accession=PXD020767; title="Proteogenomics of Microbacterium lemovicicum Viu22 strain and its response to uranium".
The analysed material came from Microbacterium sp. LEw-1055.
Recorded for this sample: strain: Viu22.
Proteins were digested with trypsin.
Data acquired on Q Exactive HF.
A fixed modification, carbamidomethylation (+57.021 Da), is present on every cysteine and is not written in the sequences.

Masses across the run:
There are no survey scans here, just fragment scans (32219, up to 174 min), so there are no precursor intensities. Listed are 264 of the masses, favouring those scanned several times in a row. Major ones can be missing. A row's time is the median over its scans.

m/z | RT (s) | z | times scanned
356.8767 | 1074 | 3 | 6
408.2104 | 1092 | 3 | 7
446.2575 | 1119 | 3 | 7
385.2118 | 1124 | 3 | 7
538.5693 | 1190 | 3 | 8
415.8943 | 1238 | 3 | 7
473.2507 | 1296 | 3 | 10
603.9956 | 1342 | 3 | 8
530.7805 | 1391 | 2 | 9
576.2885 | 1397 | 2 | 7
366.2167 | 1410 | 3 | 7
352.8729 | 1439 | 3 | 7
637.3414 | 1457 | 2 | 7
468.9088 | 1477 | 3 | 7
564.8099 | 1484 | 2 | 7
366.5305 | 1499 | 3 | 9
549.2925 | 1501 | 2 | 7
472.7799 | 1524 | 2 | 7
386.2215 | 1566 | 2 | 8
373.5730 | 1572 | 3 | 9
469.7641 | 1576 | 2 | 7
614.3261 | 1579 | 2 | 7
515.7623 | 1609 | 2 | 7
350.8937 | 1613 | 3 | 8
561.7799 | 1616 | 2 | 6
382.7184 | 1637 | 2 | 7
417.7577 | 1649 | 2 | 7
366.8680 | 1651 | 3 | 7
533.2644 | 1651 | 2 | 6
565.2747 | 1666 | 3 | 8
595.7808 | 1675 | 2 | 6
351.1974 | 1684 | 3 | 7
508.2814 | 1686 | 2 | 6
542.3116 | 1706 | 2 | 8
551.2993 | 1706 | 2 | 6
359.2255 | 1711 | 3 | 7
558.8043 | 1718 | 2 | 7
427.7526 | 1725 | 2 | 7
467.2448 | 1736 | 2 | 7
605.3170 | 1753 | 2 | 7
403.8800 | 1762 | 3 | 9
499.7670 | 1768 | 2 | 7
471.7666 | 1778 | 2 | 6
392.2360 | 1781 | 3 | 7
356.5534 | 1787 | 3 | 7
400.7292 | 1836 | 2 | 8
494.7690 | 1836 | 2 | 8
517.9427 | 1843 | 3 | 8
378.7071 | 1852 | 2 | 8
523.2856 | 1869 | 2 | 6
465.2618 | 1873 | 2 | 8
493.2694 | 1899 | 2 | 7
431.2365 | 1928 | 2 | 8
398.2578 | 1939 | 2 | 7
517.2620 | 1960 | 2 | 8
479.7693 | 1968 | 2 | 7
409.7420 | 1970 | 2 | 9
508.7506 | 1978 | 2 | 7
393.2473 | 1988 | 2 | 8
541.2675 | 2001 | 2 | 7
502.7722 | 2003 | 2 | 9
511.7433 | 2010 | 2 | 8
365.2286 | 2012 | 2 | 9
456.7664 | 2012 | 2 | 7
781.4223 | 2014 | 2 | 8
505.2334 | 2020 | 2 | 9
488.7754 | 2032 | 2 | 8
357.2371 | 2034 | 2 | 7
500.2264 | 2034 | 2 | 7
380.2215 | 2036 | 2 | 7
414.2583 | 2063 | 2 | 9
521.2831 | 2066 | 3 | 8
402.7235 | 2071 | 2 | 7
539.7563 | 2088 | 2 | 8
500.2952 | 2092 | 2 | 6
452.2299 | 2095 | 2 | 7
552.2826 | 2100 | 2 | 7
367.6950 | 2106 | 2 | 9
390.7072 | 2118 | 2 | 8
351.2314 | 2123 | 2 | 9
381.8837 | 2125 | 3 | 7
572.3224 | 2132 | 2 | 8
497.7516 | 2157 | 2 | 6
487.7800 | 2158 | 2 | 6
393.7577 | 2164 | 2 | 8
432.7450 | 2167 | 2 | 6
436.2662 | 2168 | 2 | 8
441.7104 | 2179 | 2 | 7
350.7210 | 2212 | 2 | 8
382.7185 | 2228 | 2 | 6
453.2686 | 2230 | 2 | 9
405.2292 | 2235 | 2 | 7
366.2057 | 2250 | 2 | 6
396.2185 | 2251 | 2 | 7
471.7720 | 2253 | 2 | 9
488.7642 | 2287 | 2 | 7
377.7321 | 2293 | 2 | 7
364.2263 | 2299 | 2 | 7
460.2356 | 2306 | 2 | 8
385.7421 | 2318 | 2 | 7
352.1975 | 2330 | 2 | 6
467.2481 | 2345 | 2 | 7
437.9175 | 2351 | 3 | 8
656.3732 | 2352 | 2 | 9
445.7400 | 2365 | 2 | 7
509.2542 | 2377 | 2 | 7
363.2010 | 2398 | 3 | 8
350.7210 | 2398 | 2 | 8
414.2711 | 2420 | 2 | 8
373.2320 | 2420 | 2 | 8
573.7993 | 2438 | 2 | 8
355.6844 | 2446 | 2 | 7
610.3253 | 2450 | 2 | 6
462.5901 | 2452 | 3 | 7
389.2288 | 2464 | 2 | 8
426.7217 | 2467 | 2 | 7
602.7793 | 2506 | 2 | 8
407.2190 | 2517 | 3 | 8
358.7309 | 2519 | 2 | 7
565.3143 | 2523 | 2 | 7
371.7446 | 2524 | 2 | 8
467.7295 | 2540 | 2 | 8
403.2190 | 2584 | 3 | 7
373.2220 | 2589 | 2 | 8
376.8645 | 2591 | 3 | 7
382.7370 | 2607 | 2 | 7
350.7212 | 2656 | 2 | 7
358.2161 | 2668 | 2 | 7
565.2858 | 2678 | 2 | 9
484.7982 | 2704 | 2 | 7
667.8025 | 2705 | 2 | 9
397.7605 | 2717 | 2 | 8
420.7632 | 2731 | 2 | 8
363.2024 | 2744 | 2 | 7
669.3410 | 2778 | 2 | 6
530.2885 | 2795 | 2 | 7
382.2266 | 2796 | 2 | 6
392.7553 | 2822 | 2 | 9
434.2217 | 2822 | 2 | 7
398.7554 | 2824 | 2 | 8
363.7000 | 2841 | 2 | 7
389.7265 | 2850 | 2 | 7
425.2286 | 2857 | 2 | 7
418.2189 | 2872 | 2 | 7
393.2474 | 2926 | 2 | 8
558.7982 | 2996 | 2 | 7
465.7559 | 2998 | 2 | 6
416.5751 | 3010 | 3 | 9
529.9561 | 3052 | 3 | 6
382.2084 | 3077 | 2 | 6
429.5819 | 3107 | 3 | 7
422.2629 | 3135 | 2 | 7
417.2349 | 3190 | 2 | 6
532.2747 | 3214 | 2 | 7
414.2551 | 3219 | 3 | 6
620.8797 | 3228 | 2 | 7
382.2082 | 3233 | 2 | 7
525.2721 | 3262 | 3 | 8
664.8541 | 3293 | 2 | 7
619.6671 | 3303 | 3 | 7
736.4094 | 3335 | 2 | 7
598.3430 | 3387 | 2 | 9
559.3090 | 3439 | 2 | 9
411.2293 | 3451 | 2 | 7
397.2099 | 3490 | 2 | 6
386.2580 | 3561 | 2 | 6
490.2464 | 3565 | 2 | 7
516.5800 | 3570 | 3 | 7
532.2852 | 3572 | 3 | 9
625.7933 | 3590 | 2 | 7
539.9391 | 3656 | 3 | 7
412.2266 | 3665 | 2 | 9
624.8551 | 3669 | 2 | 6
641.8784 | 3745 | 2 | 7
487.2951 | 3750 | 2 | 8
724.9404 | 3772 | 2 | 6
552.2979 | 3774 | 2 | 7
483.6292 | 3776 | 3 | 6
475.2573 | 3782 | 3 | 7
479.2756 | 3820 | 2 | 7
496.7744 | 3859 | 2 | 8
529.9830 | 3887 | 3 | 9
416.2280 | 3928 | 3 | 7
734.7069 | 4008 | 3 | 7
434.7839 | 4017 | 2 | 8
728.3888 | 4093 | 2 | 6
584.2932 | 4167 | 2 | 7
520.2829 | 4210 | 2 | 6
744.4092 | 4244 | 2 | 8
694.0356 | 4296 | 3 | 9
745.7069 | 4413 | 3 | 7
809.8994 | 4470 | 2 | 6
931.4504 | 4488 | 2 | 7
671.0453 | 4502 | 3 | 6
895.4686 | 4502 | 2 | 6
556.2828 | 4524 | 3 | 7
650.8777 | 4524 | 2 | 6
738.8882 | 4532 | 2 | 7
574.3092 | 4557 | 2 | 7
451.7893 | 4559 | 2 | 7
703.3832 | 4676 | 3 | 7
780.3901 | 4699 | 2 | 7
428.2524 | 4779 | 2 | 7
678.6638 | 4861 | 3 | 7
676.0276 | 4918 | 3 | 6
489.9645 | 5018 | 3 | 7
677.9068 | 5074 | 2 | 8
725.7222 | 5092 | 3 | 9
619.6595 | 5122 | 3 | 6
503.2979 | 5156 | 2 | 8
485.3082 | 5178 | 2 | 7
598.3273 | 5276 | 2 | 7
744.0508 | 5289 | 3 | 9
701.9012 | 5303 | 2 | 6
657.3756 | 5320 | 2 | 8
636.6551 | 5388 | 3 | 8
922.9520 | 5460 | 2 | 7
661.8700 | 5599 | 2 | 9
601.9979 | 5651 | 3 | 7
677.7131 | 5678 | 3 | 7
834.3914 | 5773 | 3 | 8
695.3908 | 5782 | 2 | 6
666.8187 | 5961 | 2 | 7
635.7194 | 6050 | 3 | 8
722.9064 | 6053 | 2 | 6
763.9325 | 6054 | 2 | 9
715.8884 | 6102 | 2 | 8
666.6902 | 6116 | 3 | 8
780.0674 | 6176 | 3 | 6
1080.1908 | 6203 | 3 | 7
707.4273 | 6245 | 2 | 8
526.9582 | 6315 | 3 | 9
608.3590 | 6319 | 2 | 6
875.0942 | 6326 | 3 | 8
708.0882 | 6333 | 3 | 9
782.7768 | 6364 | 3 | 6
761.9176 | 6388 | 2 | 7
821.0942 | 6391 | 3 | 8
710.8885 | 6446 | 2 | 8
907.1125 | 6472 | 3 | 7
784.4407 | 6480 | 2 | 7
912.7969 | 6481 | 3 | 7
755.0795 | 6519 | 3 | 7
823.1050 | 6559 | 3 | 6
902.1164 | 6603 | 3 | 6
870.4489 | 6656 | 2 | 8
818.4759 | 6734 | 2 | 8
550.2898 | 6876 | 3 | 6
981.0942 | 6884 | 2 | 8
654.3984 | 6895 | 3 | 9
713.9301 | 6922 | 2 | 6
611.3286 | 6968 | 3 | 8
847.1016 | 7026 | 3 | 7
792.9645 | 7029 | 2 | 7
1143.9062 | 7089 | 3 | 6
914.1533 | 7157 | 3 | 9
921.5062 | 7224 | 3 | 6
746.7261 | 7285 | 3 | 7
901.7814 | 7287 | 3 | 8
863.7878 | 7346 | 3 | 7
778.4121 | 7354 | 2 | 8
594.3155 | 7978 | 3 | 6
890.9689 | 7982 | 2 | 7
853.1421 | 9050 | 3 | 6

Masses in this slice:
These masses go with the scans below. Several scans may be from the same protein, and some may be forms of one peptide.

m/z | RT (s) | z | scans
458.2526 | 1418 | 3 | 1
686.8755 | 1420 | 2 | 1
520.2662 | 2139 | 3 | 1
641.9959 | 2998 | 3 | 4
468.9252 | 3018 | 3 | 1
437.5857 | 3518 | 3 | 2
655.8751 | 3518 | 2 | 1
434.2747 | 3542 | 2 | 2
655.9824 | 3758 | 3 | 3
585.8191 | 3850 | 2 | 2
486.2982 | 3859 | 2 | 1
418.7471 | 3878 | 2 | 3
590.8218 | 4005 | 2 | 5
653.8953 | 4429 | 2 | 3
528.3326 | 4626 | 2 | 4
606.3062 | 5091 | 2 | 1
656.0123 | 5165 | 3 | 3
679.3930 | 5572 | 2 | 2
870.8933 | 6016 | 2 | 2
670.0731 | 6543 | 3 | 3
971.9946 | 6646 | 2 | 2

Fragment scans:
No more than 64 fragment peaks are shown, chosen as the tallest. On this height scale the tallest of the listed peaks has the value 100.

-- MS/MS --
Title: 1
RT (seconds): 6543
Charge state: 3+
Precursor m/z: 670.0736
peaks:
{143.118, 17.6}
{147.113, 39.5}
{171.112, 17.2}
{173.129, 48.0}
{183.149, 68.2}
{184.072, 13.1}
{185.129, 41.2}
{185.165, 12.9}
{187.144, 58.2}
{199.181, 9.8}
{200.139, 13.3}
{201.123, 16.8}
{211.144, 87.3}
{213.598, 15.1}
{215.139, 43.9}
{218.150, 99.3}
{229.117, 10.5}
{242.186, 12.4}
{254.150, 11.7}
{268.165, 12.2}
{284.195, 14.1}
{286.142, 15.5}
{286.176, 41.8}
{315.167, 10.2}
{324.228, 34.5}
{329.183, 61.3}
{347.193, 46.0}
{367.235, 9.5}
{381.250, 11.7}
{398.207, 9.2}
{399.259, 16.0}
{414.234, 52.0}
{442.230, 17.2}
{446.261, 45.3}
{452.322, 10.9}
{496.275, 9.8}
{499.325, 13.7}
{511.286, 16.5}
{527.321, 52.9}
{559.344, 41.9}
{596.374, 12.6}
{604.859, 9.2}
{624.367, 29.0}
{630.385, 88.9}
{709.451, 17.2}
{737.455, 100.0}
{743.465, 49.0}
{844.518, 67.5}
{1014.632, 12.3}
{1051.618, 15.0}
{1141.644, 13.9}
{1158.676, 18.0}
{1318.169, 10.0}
Labelled peaks:
  147.113 y1
  218.150 y2
  347.193 y3
  446.261 y4
  559.344 y5
  630.385 y6
  743.465 y7
  844.518 y8
  1014.632 y10
  1158.676 y12
  242.186 b2
  414.234 b4
  527.321 b5
  624.367 b6
  737.455 b7
  1051.618 b11
  200.139 y2-H2O
  201.123 y2-NH3
  329.183 y3-H2O
  1141.644 y12-NH3
  499.325 a5
  596.374 a6
  143.118 int(IG-CO)
  171.112 int(IG)
  183.149 int(IP-CO)
  185.129 int(LA)
  187.144 int(LT-CO)
  211.144 int(IP)
  215.139 int(LT)
  229.117 int(DI)
  268.165 int(TLA-H2O)
  284.195 int(LIG)
  286.142 int(GDI)
  286.176 int(TLA)
  315.167 int(IGSG)
  324.228 int(IPL)
  381.250 int(PLIG)
  399.259 int(LTLA)
Candidates:
  LKGDIPLIGSGLTLALVEAK - near certain, 99%

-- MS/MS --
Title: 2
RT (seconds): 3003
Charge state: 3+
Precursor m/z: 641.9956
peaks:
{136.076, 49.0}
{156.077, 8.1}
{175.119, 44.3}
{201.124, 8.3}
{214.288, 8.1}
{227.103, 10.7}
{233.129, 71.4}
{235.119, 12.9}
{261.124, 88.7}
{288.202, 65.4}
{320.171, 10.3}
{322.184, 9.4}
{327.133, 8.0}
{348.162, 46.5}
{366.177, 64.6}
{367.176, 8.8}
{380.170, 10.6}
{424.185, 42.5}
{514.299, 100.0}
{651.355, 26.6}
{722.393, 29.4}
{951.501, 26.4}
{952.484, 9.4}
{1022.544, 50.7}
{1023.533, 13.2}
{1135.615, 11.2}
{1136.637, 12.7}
Labelled peaks:
  175.119 y1
  288.202 y2
  514.299 y4
  651.355 y5
  722.393 y6
  951.501 y8
  1022.544 y9
  1135.615 y10
  366.177 b3
  348.162 b3-H2O
  201.124 a2
  227.103 int(PE)
  233.129 int(PY-CO)
  235.119 int(HP)
  261.124 int(PY)
  327.133 int(YY)
  424.185 int(PYY)
  136.076 imm. Y
Candidates:
  EVHPYYIATQAHPELR - near certain, 99%
Protein: a variant or close relative of CTP synthase (pyrG, A0A147EUK1, Microbacterium testaceum)

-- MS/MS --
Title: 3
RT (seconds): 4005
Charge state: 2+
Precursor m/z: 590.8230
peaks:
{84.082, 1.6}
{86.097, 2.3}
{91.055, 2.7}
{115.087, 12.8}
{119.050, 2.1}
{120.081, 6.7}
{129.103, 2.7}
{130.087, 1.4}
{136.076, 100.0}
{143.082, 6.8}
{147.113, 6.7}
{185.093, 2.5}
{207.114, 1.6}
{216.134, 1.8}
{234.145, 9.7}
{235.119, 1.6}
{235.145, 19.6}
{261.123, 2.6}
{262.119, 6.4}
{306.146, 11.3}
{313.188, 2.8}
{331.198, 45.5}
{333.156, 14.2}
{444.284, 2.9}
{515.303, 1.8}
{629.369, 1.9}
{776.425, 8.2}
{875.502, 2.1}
Labelled peaks:
  147.113 y1
  234.145 y2
  331.198 y3
  444.284 y4
  629.369 y6
  776.425 y7
  875.502 y8
  143.082 b2
  306.146 b3
  129.103 y1-H2O
  130.087 y1-NH3
  216.134 y2-H2O
  313.188 y3-H2O
  115.087 a2
  185.093 int(PS)
  262.119 int(FN)
  333.156 int(FNA)
  84.082 imm. K-NH3
  86.097 imm. L/I
  120.081 imm. F
  136.076 imm. Y
Candidates:
  AAYVFNALPSK - near certain, 99%

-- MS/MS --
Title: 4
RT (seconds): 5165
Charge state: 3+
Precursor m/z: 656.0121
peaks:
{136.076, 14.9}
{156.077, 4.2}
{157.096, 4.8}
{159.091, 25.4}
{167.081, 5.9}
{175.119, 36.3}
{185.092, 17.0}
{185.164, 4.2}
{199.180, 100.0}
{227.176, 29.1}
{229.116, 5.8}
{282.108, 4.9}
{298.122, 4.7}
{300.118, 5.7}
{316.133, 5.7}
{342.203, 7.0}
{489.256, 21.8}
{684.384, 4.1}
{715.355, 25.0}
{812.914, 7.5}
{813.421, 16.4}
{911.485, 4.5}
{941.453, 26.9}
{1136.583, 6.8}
Labelled peaks:
  175.119 y1
  489.256 y4
  715.355 y6
  941.453 y8
  812.914 y14 2+
  227.176 b2
  342.203 b3
  199.180 a2
  157.096 int(PS-CO)
  167.081 int(PS-H2O)
  185.092 int(PS)
  229.116 int(LD)
  282.108 int(DPS-H2O)
  298.122 int(PSM-H2O)
  300.118 int(DPS)
  316.133 int(PSM)
  684.384 int(PSMIVR)
  159.091 imm. W
Candidates:
  LLDPSMIVRPEPEGAWR - very likely, 90%

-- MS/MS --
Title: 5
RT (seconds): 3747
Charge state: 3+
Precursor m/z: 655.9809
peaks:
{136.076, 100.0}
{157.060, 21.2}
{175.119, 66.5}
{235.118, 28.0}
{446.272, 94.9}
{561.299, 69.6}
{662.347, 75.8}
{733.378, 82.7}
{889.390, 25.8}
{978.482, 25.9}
Labelled peaks:
  175.119 y1
  446.272 y4
  561.299 y5
  662.347 y6
  733.378 y7
  978.482 y10
  889.390 b8
  235.118 int(PH)
  136.076 imm. Y
Candidates:
  GGTPHFEYVSSAATDGLTR - very likely, 90%

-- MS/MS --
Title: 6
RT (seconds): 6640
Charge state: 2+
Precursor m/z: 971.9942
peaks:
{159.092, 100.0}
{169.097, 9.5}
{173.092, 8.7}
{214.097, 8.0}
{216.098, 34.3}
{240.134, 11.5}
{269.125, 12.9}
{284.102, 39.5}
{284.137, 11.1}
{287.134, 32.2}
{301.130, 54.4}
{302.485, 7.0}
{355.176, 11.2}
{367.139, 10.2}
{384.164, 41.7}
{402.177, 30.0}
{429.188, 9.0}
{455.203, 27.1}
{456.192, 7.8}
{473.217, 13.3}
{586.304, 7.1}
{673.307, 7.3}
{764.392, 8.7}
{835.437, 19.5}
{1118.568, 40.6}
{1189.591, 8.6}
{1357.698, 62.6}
Labelled peaks:
  764.392 y7
  835.437 y8
  1118.568 y10
  1189.591 y11
  1357.698 y13
  301.130 b2
  402.177 b3
  473.217 b4
  586.304 b5
  284.102 b2-NH3
  384.164 b3-H2O
  455.203 b4-H2O
  456.192 b4-NH3
  169.097 int(PA)
  173.092 int(TA)
  216.098 int(NT)
  240.134 int(PAA)
  269.125 int(NTA-H2O)
  287.134 int(NTA)
  355.176 int(APW)
  429.188 int(WAGN)
  159.092 imm. W
Candidates:
  WNTAIPAAPWAGNFLADK - very likely, 90%

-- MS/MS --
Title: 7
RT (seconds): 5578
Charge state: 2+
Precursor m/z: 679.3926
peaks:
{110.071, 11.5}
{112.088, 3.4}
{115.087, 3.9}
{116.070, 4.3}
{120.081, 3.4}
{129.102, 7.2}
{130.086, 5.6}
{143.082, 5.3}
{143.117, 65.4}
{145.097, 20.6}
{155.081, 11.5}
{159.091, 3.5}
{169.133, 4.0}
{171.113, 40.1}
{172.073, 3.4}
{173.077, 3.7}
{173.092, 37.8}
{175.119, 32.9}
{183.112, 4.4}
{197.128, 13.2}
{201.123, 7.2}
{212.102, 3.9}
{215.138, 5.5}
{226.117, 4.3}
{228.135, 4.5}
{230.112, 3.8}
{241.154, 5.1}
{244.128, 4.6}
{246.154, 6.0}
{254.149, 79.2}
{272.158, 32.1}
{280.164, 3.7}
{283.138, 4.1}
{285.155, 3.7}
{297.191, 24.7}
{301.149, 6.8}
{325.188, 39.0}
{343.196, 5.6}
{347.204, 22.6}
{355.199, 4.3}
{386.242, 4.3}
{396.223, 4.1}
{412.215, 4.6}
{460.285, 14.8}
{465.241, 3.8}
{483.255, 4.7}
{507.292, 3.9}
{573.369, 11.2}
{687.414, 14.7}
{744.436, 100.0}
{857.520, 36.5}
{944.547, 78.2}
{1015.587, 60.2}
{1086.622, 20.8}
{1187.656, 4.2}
Labelled peaks:
  175.119 y1
  246.154 y2
  347.204 y3
  460.285 y4
  573.369 y5
  687.414 y6
  744.436 y7
  857.520 y8
  944.547 y9
  1015.587 y10
  1086.622 y11
  1187.656 y12
  171.113 b2
  272.158 b3
  343.196 b4
  254.149 b3-H2O
  325.188 b4-H2O
  396.223 b5-H2O
  483.255 b6-H2O
  143.117 a2
  115.087 int(AA-CO)
  143.082 int(AA)
  145.097 int(TA-CO)
  155.081 int(TA-H2O)
  173.092 int(TA)
  183.112 int(SL-H2O)
  197.128 int(LT-H2O)
  201.123 int(SL)
  212.102 int(AAS-H2O)
  215.138 int(LT)
  226.117 int(TAA-H2O)
  228.135 int(NL)
  230.112 int(AAS)
  244.128 int(TAA)
  285.155 int(LGN)
  112.088 imm. R-NH3
Candidates:
  GLTAASLGNLLTAR - near certain, 99%
Protein: CTP synthase (pyrG, A0A147EUK1, Microbacterium testaceum)

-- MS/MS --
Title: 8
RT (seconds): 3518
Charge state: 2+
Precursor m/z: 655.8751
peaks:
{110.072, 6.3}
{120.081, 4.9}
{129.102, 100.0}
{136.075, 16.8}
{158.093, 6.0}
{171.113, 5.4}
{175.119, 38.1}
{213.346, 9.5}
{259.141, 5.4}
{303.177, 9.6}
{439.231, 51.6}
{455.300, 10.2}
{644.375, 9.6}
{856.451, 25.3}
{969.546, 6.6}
Labelled peaks:
  175.119 y1
  303.177 y2
  644.375 y5
  856.451 y7
  969.546 y8
  455.300 b5
  158.093 y1-NH3
Candidates:
  GGVKLPDLVEQR - very likely, 90%

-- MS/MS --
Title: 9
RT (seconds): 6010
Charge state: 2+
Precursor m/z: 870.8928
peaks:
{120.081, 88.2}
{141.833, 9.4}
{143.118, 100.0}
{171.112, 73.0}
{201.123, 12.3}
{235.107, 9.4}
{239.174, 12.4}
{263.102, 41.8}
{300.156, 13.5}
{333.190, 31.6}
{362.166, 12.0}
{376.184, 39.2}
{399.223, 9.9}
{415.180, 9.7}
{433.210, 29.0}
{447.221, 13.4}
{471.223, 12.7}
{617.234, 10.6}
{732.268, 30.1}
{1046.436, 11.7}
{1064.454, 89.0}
Labelled peaks:
  333.190 y2
  1064.454 y9
  171.112 b2
  433.210 b4
  1046.436 y9-H2O
  143.118 a2
  235.107 int(FD-CO)
  263.102 int(FD)
  376.184 int(FDL)
  415.180 int(PTDT)
  120.081 imm. F
Candidates:
  AVFDLMPTDTSDDWK - very likely, 90%

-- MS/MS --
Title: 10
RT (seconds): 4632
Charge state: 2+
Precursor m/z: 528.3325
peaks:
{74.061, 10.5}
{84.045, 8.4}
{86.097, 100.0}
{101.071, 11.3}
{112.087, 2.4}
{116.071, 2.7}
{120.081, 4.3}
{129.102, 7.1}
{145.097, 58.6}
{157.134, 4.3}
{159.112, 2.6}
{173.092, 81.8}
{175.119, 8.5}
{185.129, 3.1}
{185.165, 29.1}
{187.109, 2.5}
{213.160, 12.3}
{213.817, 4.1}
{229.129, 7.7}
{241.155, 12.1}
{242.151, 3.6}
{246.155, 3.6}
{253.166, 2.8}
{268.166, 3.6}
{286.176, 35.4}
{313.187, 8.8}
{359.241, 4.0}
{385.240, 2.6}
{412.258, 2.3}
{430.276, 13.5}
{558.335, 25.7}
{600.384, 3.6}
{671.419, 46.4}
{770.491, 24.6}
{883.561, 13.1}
Labelled peaks:
  246.155 y2
  359.241 y3
  430.276 y4
  558.335 y5
  671.419 y6
  770.491 y7
  883.561 y8
  173.092 b2
  286.176 b3
  385.240 b4
  229.129 y2-NH3
  268.166 b3-H2O
  74.061 a1
  145.097 a2
  157.134 int(AL-CO)
  185.129 int(AL)
  185.165 int(LV-CO)
  213.160 int(LV)
  242.151 int(LQ)
  313.187 int(LQA)
  412.258 int(VLQA)
  84.045 imm. Q-NH3
  86.097 imm. L/I
  101.071 imm. Q
  112.087 imm. R-NH3
Candidates:
  TALVLQALRA - near certain, 99%

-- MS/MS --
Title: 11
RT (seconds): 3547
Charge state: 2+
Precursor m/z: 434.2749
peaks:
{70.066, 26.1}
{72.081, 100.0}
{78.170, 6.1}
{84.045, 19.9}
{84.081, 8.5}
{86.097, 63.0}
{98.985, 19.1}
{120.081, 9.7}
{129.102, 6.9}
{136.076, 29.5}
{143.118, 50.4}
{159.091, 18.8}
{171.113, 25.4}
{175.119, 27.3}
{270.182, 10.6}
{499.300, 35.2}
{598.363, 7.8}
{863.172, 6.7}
Labelled peaks:
  175.119 y1
  499.300 y4
  598.363 y5
  171.113 b2
  270.182 b3
  143.118 a2
  70.066 imm. P
  72.081 imm. V
  86.097 imm. L/I
Candidates:
  GLVVPNIR - near certain, 99%

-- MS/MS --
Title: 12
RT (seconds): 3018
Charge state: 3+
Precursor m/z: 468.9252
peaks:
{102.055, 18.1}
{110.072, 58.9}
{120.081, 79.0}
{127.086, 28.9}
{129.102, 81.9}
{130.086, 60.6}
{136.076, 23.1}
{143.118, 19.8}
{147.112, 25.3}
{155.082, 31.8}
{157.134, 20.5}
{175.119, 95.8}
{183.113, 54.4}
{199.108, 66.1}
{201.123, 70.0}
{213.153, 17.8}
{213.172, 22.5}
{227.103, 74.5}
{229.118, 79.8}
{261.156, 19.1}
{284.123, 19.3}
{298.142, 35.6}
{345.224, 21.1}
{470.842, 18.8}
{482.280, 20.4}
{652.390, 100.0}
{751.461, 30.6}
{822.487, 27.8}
Labelled peaks:
  175.119 y1
  345.224 y3
  482.280 y4
  652.390 y6
  751.461 y7
  822.487 y8
  229.118 b2
  201.123 a2
  127.086 int(GP-CO)
  155.082 int(GP)
  199.108 int(PE-CO)
  227.103 int(PE)
  284.123 int(GPE)
  298.142 int(PEA)
  102.055 imm. E
  110.072 imm. H
Candidates:
  LDAGPEAVGLHAVR - near certain, 99%

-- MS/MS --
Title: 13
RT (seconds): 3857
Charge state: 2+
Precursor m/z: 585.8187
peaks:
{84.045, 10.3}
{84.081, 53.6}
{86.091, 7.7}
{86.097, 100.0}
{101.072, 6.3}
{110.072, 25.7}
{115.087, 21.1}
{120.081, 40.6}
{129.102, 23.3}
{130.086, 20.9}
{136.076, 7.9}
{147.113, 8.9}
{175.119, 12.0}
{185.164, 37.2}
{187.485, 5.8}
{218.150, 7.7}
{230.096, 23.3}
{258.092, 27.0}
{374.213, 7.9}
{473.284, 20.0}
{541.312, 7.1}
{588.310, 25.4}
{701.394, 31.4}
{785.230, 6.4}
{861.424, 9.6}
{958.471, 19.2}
Labelled peaks:
  175.119 y1
  374.213 y4
  473.284 y5
  588.310 y6
  701.394 y7
  861.424 y8
  958.471 y9
  185.164 a2
  230.096 int(PC-CO)
  258.092 int(PC)
  86.097 imm. L/I
Candidates:
  VIPCLDVAAGR - near certain, 99%
Protein: Imidazole glycerol phosphate synthase subunit HisF (hisF, A0A2T7WHL2, Microbacterium testaceum)

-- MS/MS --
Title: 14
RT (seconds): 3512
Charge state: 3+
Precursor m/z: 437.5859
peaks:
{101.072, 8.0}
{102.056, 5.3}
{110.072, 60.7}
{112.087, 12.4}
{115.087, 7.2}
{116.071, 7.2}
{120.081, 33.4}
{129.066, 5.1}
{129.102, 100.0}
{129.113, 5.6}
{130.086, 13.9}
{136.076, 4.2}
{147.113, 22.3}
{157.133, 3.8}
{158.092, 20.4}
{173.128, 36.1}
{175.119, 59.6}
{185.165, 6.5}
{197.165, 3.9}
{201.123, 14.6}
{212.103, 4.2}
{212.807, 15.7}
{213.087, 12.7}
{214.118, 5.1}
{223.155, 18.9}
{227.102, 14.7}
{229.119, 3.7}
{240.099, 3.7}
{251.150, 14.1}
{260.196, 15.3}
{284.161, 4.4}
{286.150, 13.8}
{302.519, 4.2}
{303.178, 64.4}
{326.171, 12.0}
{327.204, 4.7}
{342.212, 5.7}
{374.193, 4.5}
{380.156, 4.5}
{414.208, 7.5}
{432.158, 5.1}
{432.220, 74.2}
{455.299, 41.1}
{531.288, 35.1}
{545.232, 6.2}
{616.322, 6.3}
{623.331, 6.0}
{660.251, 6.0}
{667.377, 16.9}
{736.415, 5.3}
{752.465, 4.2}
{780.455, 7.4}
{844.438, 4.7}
The same neutral mass as scan 8, at another charge and at about the same time. Shared peaks include scan 8's b5, y1 and y2.
Labelled peaks:
  175.119 y1
  303.178 y2
  432.220 y3
  531.288 y4
  214.118 b3
  342.212 b4
  455.299 b5
  667.377 b7
  780.455 b8
  158.092 y1-NH3
  286.150 y2-NH3
  414.208 y3-H2O
  752.465 a8
  326.171 int(LPD)
  101.072 imm. Q
  102.056 imm. E
  112.087 imm. R-NH3
  129.113 imm. R
Candidates:
  GGVKLPDLVEQR - near certain, 99%

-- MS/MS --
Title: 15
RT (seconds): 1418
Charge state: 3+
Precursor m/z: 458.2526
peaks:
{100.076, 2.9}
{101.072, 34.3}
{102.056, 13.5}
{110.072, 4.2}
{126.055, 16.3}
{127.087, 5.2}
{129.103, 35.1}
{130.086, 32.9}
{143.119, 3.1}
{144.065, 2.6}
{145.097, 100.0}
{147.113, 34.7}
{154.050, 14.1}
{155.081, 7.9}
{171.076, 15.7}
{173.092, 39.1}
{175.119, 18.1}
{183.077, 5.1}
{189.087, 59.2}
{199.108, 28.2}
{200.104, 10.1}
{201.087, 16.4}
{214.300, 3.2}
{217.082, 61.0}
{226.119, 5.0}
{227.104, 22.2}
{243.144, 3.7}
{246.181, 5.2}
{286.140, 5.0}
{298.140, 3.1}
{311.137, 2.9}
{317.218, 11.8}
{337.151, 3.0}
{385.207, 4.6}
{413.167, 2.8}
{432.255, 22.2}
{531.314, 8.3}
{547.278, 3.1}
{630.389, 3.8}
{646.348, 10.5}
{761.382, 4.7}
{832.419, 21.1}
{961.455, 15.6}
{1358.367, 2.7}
Labelled peaks:
  147.113 y1
  246.181 y2
  317.218 y3
  531.314 y5
  630.389 y6
  173.092 b2
  129.103 y1-H2O
  130.086 y1-NH3
  155.081 b2-H2O
  145.097 a2
  286.140 int(VDA)
  385.207 int(VVDA)
  101.072 imm. Q
  102.056 imm. E
Candidates:
  TAEAQNKVVDAVK - near certain, 99%
Likely also present: SEVPEADVDKER [z=3] - y1 175.119, b2 217.082, y3 432.255, y5 646.348, y6 761.382, y7 832.419, y8 961.455

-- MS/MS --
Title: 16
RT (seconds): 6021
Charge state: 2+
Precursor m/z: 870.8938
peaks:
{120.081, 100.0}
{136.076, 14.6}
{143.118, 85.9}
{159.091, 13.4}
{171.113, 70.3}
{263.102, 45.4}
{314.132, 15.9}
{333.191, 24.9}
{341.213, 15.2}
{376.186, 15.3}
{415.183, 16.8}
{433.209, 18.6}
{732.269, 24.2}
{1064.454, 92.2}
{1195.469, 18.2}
The same precursor as scan 9 and at about the same time. Shared peaks include that scan's b2, b4, y2 and y9.
Labelled peaks:
  333.191 y2
  1064.454 y9
  171.113 b2
  433.209 b4
  143.118 a2
  263.102 int(FD)
  376.186 int(FDL)
  415.183 int(PTDT)
  120.081 imm. F
  159.091 imm. W
Candidates:
  AVFDLMPTDTSDDWK - very likely, 90%

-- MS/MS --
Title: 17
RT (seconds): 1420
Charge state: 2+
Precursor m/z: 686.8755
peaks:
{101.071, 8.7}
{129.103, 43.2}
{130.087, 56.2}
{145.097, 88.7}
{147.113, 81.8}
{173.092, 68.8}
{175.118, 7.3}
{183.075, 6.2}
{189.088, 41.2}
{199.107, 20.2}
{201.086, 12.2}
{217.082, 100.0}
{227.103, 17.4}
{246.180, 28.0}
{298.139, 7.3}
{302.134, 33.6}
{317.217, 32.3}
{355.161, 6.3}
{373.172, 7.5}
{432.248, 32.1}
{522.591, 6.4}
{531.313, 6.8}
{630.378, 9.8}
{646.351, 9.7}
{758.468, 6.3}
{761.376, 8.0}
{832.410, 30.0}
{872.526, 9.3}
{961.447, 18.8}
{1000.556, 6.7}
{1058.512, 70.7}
The same neutral mass as scan 15, in a different charge state and at about the same time. Shared peaks include scan 15's b2, y1, y2, y3, y5 and y6.
Labelled peaks:
  147.113 y1
  246.180 y2
  317.217 y3
  432.248 y4
  531.313 y5
  630.378 y6
  758.468 y7
  872.526 y8
  173.092 b2
  302.134 b3
  373.172 b4
  129.103 y1-H2O
  130.087 y1-NH3
  355.161 b4-H2O
  145.097 a2
  183.075 int(AE-H2O)
  201.086 int(AE)
  101.071 imm. Q
Candidates:
  TAEAQNKVVDAVK - near certain, 99%
Likely also present: SEVPEADVDKER [z=2] - y1 175.118, b2 217.082, y5 646.351, y6 761.376, y7 832.410, y9 1058.512

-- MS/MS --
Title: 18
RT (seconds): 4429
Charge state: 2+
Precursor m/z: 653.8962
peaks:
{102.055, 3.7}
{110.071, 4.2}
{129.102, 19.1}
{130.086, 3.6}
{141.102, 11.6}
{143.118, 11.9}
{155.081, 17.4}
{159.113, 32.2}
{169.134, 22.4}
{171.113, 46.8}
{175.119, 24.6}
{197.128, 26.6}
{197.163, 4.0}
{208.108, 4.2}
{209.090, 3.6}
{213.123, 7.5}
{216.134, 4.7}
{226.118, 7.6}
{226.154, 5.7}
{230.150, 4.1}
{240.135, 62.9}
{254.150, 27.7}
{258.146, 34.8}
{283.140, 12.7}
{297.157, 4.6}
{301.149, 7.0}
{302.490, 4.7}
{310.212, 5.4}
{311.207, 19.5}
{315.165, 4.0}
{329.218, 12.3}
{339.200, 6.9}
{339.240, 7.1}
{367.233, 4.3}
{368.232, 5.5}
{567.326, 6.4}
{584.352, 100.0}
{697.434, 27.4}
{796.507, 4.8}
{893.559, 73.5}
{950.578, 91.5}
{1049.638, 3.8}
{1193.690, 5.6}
Labelled peaks:
  175.119 y1
  584.352 y6
  697.434 y7
  796.507 y8
  893.559 y9
  950.578 y10
  1049.638 y11
  1193.690 y13
  171.113 b2
  258.146 b3
  567.326 y6-NH3
  240.135 b3-H2O
  339.200 b4-H2O
  143.118 a2
  230.150 a3
  155.081 int(GP)
  169.134 int(PV-CO)
  197.128 int(PV)
  254.150 int(VGP)
  301.149 int(GSVG)
  310.212 int(PVL)
  367.233 int(GPVL)
Candidates:
  IGSVGPVLPGVGVR - near certain, 99%

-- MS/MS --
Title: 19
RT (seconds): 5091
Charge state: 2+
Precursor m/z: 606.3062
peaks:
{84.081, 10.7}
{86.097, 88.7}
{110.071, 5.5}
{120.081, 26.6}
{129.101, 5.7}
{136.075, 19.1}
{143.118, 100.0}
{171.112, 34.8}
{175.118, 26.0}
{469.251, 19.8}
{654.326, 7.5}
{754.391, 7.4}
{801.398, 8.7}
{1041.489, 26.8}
Labelled peaks:
  175.118 y1
  469.251 y3
  754.391 y6
  1041.489 y9
  171.112 b2
  143.118 a2
  86.097 imm. L/I
  120.081 imm. F
Candidates:
  AVGETGLDFFR - very likely, 90%

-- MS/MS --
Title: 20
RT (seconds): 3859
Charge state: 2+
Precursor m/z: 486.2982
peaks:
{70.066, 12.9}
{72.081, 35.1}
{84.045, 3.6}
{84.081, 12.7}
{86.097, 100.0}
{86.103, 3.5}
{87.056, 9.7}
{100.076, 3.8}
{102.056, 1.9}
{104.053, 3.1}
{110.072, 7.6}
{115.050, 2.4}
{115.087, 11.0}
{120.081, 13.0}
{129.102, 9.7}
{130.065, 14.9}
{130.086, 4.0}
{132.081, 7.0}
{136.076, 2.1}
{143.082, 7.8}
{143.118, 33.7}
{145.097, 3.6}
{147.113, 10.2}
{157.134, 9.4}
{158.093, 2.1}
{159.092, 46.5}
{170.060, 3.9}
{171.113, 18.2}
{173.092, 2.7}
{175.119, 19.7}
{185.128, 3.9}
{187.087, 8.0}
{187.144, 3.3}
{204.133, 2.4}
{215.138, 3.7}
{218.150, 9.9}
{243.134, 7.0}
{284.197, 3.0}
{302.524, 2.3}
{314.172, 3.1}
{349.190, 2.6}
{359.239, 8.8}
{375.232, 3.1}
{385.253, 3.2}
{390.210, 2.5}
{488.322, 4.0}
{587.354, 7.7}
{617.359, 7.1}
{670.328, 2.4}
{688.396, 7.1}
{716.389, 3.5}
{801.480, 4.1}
Labelled peaks:
  175.119 y1
  375.232 y3
  488.322 y4
  617.359 y5
  688.396 y6
  801.480 y7
  171.113 b2
  284.197 b3
  158.093 y1-NH3
  143.118 a2
  157.134 int(LA-CO)
  185.128 int(LA)
  215.138 int(EL-CO)
  243.134 int(EL)
  314.172 int(LAE)
  72.081 imm. V
  84.045 imm. E-H2O
  86.097 imm. L/I
  102.056 imm. E
Candidates:
  AVLAELVTR - near certain, 99%

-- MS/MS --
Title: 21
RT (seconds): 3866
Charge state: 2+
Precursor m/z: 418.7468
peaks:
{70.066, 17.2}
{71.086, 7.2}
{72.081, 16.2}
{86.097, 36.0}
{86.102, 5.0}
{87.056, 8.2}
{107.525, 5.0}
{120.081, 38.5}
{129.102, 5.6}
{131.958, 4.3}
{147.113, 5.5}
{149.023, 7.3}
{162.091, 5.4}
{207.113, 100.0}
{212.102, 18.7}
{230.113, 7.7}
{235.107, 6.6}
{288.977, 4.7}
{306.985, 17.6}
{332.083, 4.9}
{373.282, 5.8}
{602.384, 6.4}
Labelled peaks:
  147.113 y1
  373.282 y3
  602.384 y6
  235.107 b2
  129.102 y1-H2O
  207.113 a2
  212.102 int(ASA-H2O)
  230.113 int(ASA)
  86.097 imm. L/I
  120.081 imm. F
Candidates:
  SFASALLK - very likely, 90%

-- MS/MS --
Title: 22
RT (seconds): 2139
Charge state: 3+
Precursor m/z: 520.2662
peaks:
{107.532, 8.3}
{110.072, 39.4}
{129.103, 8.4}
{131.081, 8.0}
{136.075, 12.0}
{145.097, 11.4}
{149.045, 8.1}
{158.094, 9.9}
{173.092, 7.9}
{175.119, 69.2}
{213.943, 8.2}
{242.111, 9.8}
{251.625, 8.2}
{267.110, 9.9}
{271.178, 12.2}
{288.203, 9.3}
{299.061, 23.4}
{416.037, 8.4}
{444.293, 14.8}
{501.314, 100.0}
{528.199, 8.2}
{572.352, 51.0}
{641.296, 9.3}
Labelled peaks:
  175.119 y1
  288.203 y2
  444.293 y4
  501.314 y5
  572.352 y6
  158.094 y1-NH3
  271.178 y2-NH3
  145.097 int(AT-CO)
  173.092 int(AT)
  267.110 int(EH)
  110.072 imm. H
Candidates:
  SSEHSISSATAGGVLR - very likely, 90%
Protein: D-alanine--D-alanine ligase (ddl, A0A4Y3QPF9, Microbacterium testaceum)

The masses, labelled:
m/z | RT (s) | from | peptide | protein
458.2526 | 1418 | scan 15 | TAEAQNKVVDAVK | -
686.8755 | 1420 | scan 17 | TAEAQNKVVDAVK | -
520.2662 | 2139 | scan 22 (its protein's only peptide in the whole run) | SSEHSISSATAGGVLR | ddl (rests on one peptide)
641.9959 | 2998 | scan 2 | EVHPYYIATQAHPELR | a variant or close relative of pyrG
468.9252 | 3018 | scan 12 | LDAGPEAVGLHAVR | -
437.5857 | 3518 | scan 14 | GGVKLPDLVEQR | -
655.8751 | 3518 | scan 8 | GGVKLPDLVEQR | -
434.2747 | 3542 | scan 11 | GLVVPNIR | -
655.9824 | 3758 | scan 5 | GGTPHFEYVSSAATDGLTR | -
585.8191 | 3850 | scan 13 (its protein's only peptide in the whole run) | VIPCLDVAAGR | hisF (rests on one peptide)
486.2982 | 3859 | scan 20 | AVLAELVTR | -
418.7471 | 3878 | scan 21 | SFASALLK | -
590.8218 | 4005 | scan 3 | AAYVFNALPSK | -
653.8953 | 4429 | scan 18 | IGSVGPVLPGVGVR | -
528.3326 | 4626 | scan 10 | TALVLQALRA | -
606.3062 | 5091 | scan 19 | AVGETGLDFFR | -
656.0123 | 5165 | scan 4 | LLDPSMIVRPEPEGAWR | -
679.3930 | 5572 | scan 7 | GLTAASLGNLLTAR | pyrG
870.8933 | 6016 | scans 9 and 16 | AVFDLMPTDTSDDWK | -
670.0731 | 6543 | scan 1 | LKGDIPLIGSGLTLALVEAK | -
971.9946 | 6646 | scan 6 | WNTAIPAAPWAGNFLADK | -

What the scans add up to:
- Scans 2 and 7: 2 peptides of CTP synthase (pyrG, A0A147EUK1, Microbacterium testaceum) or of its close relatives.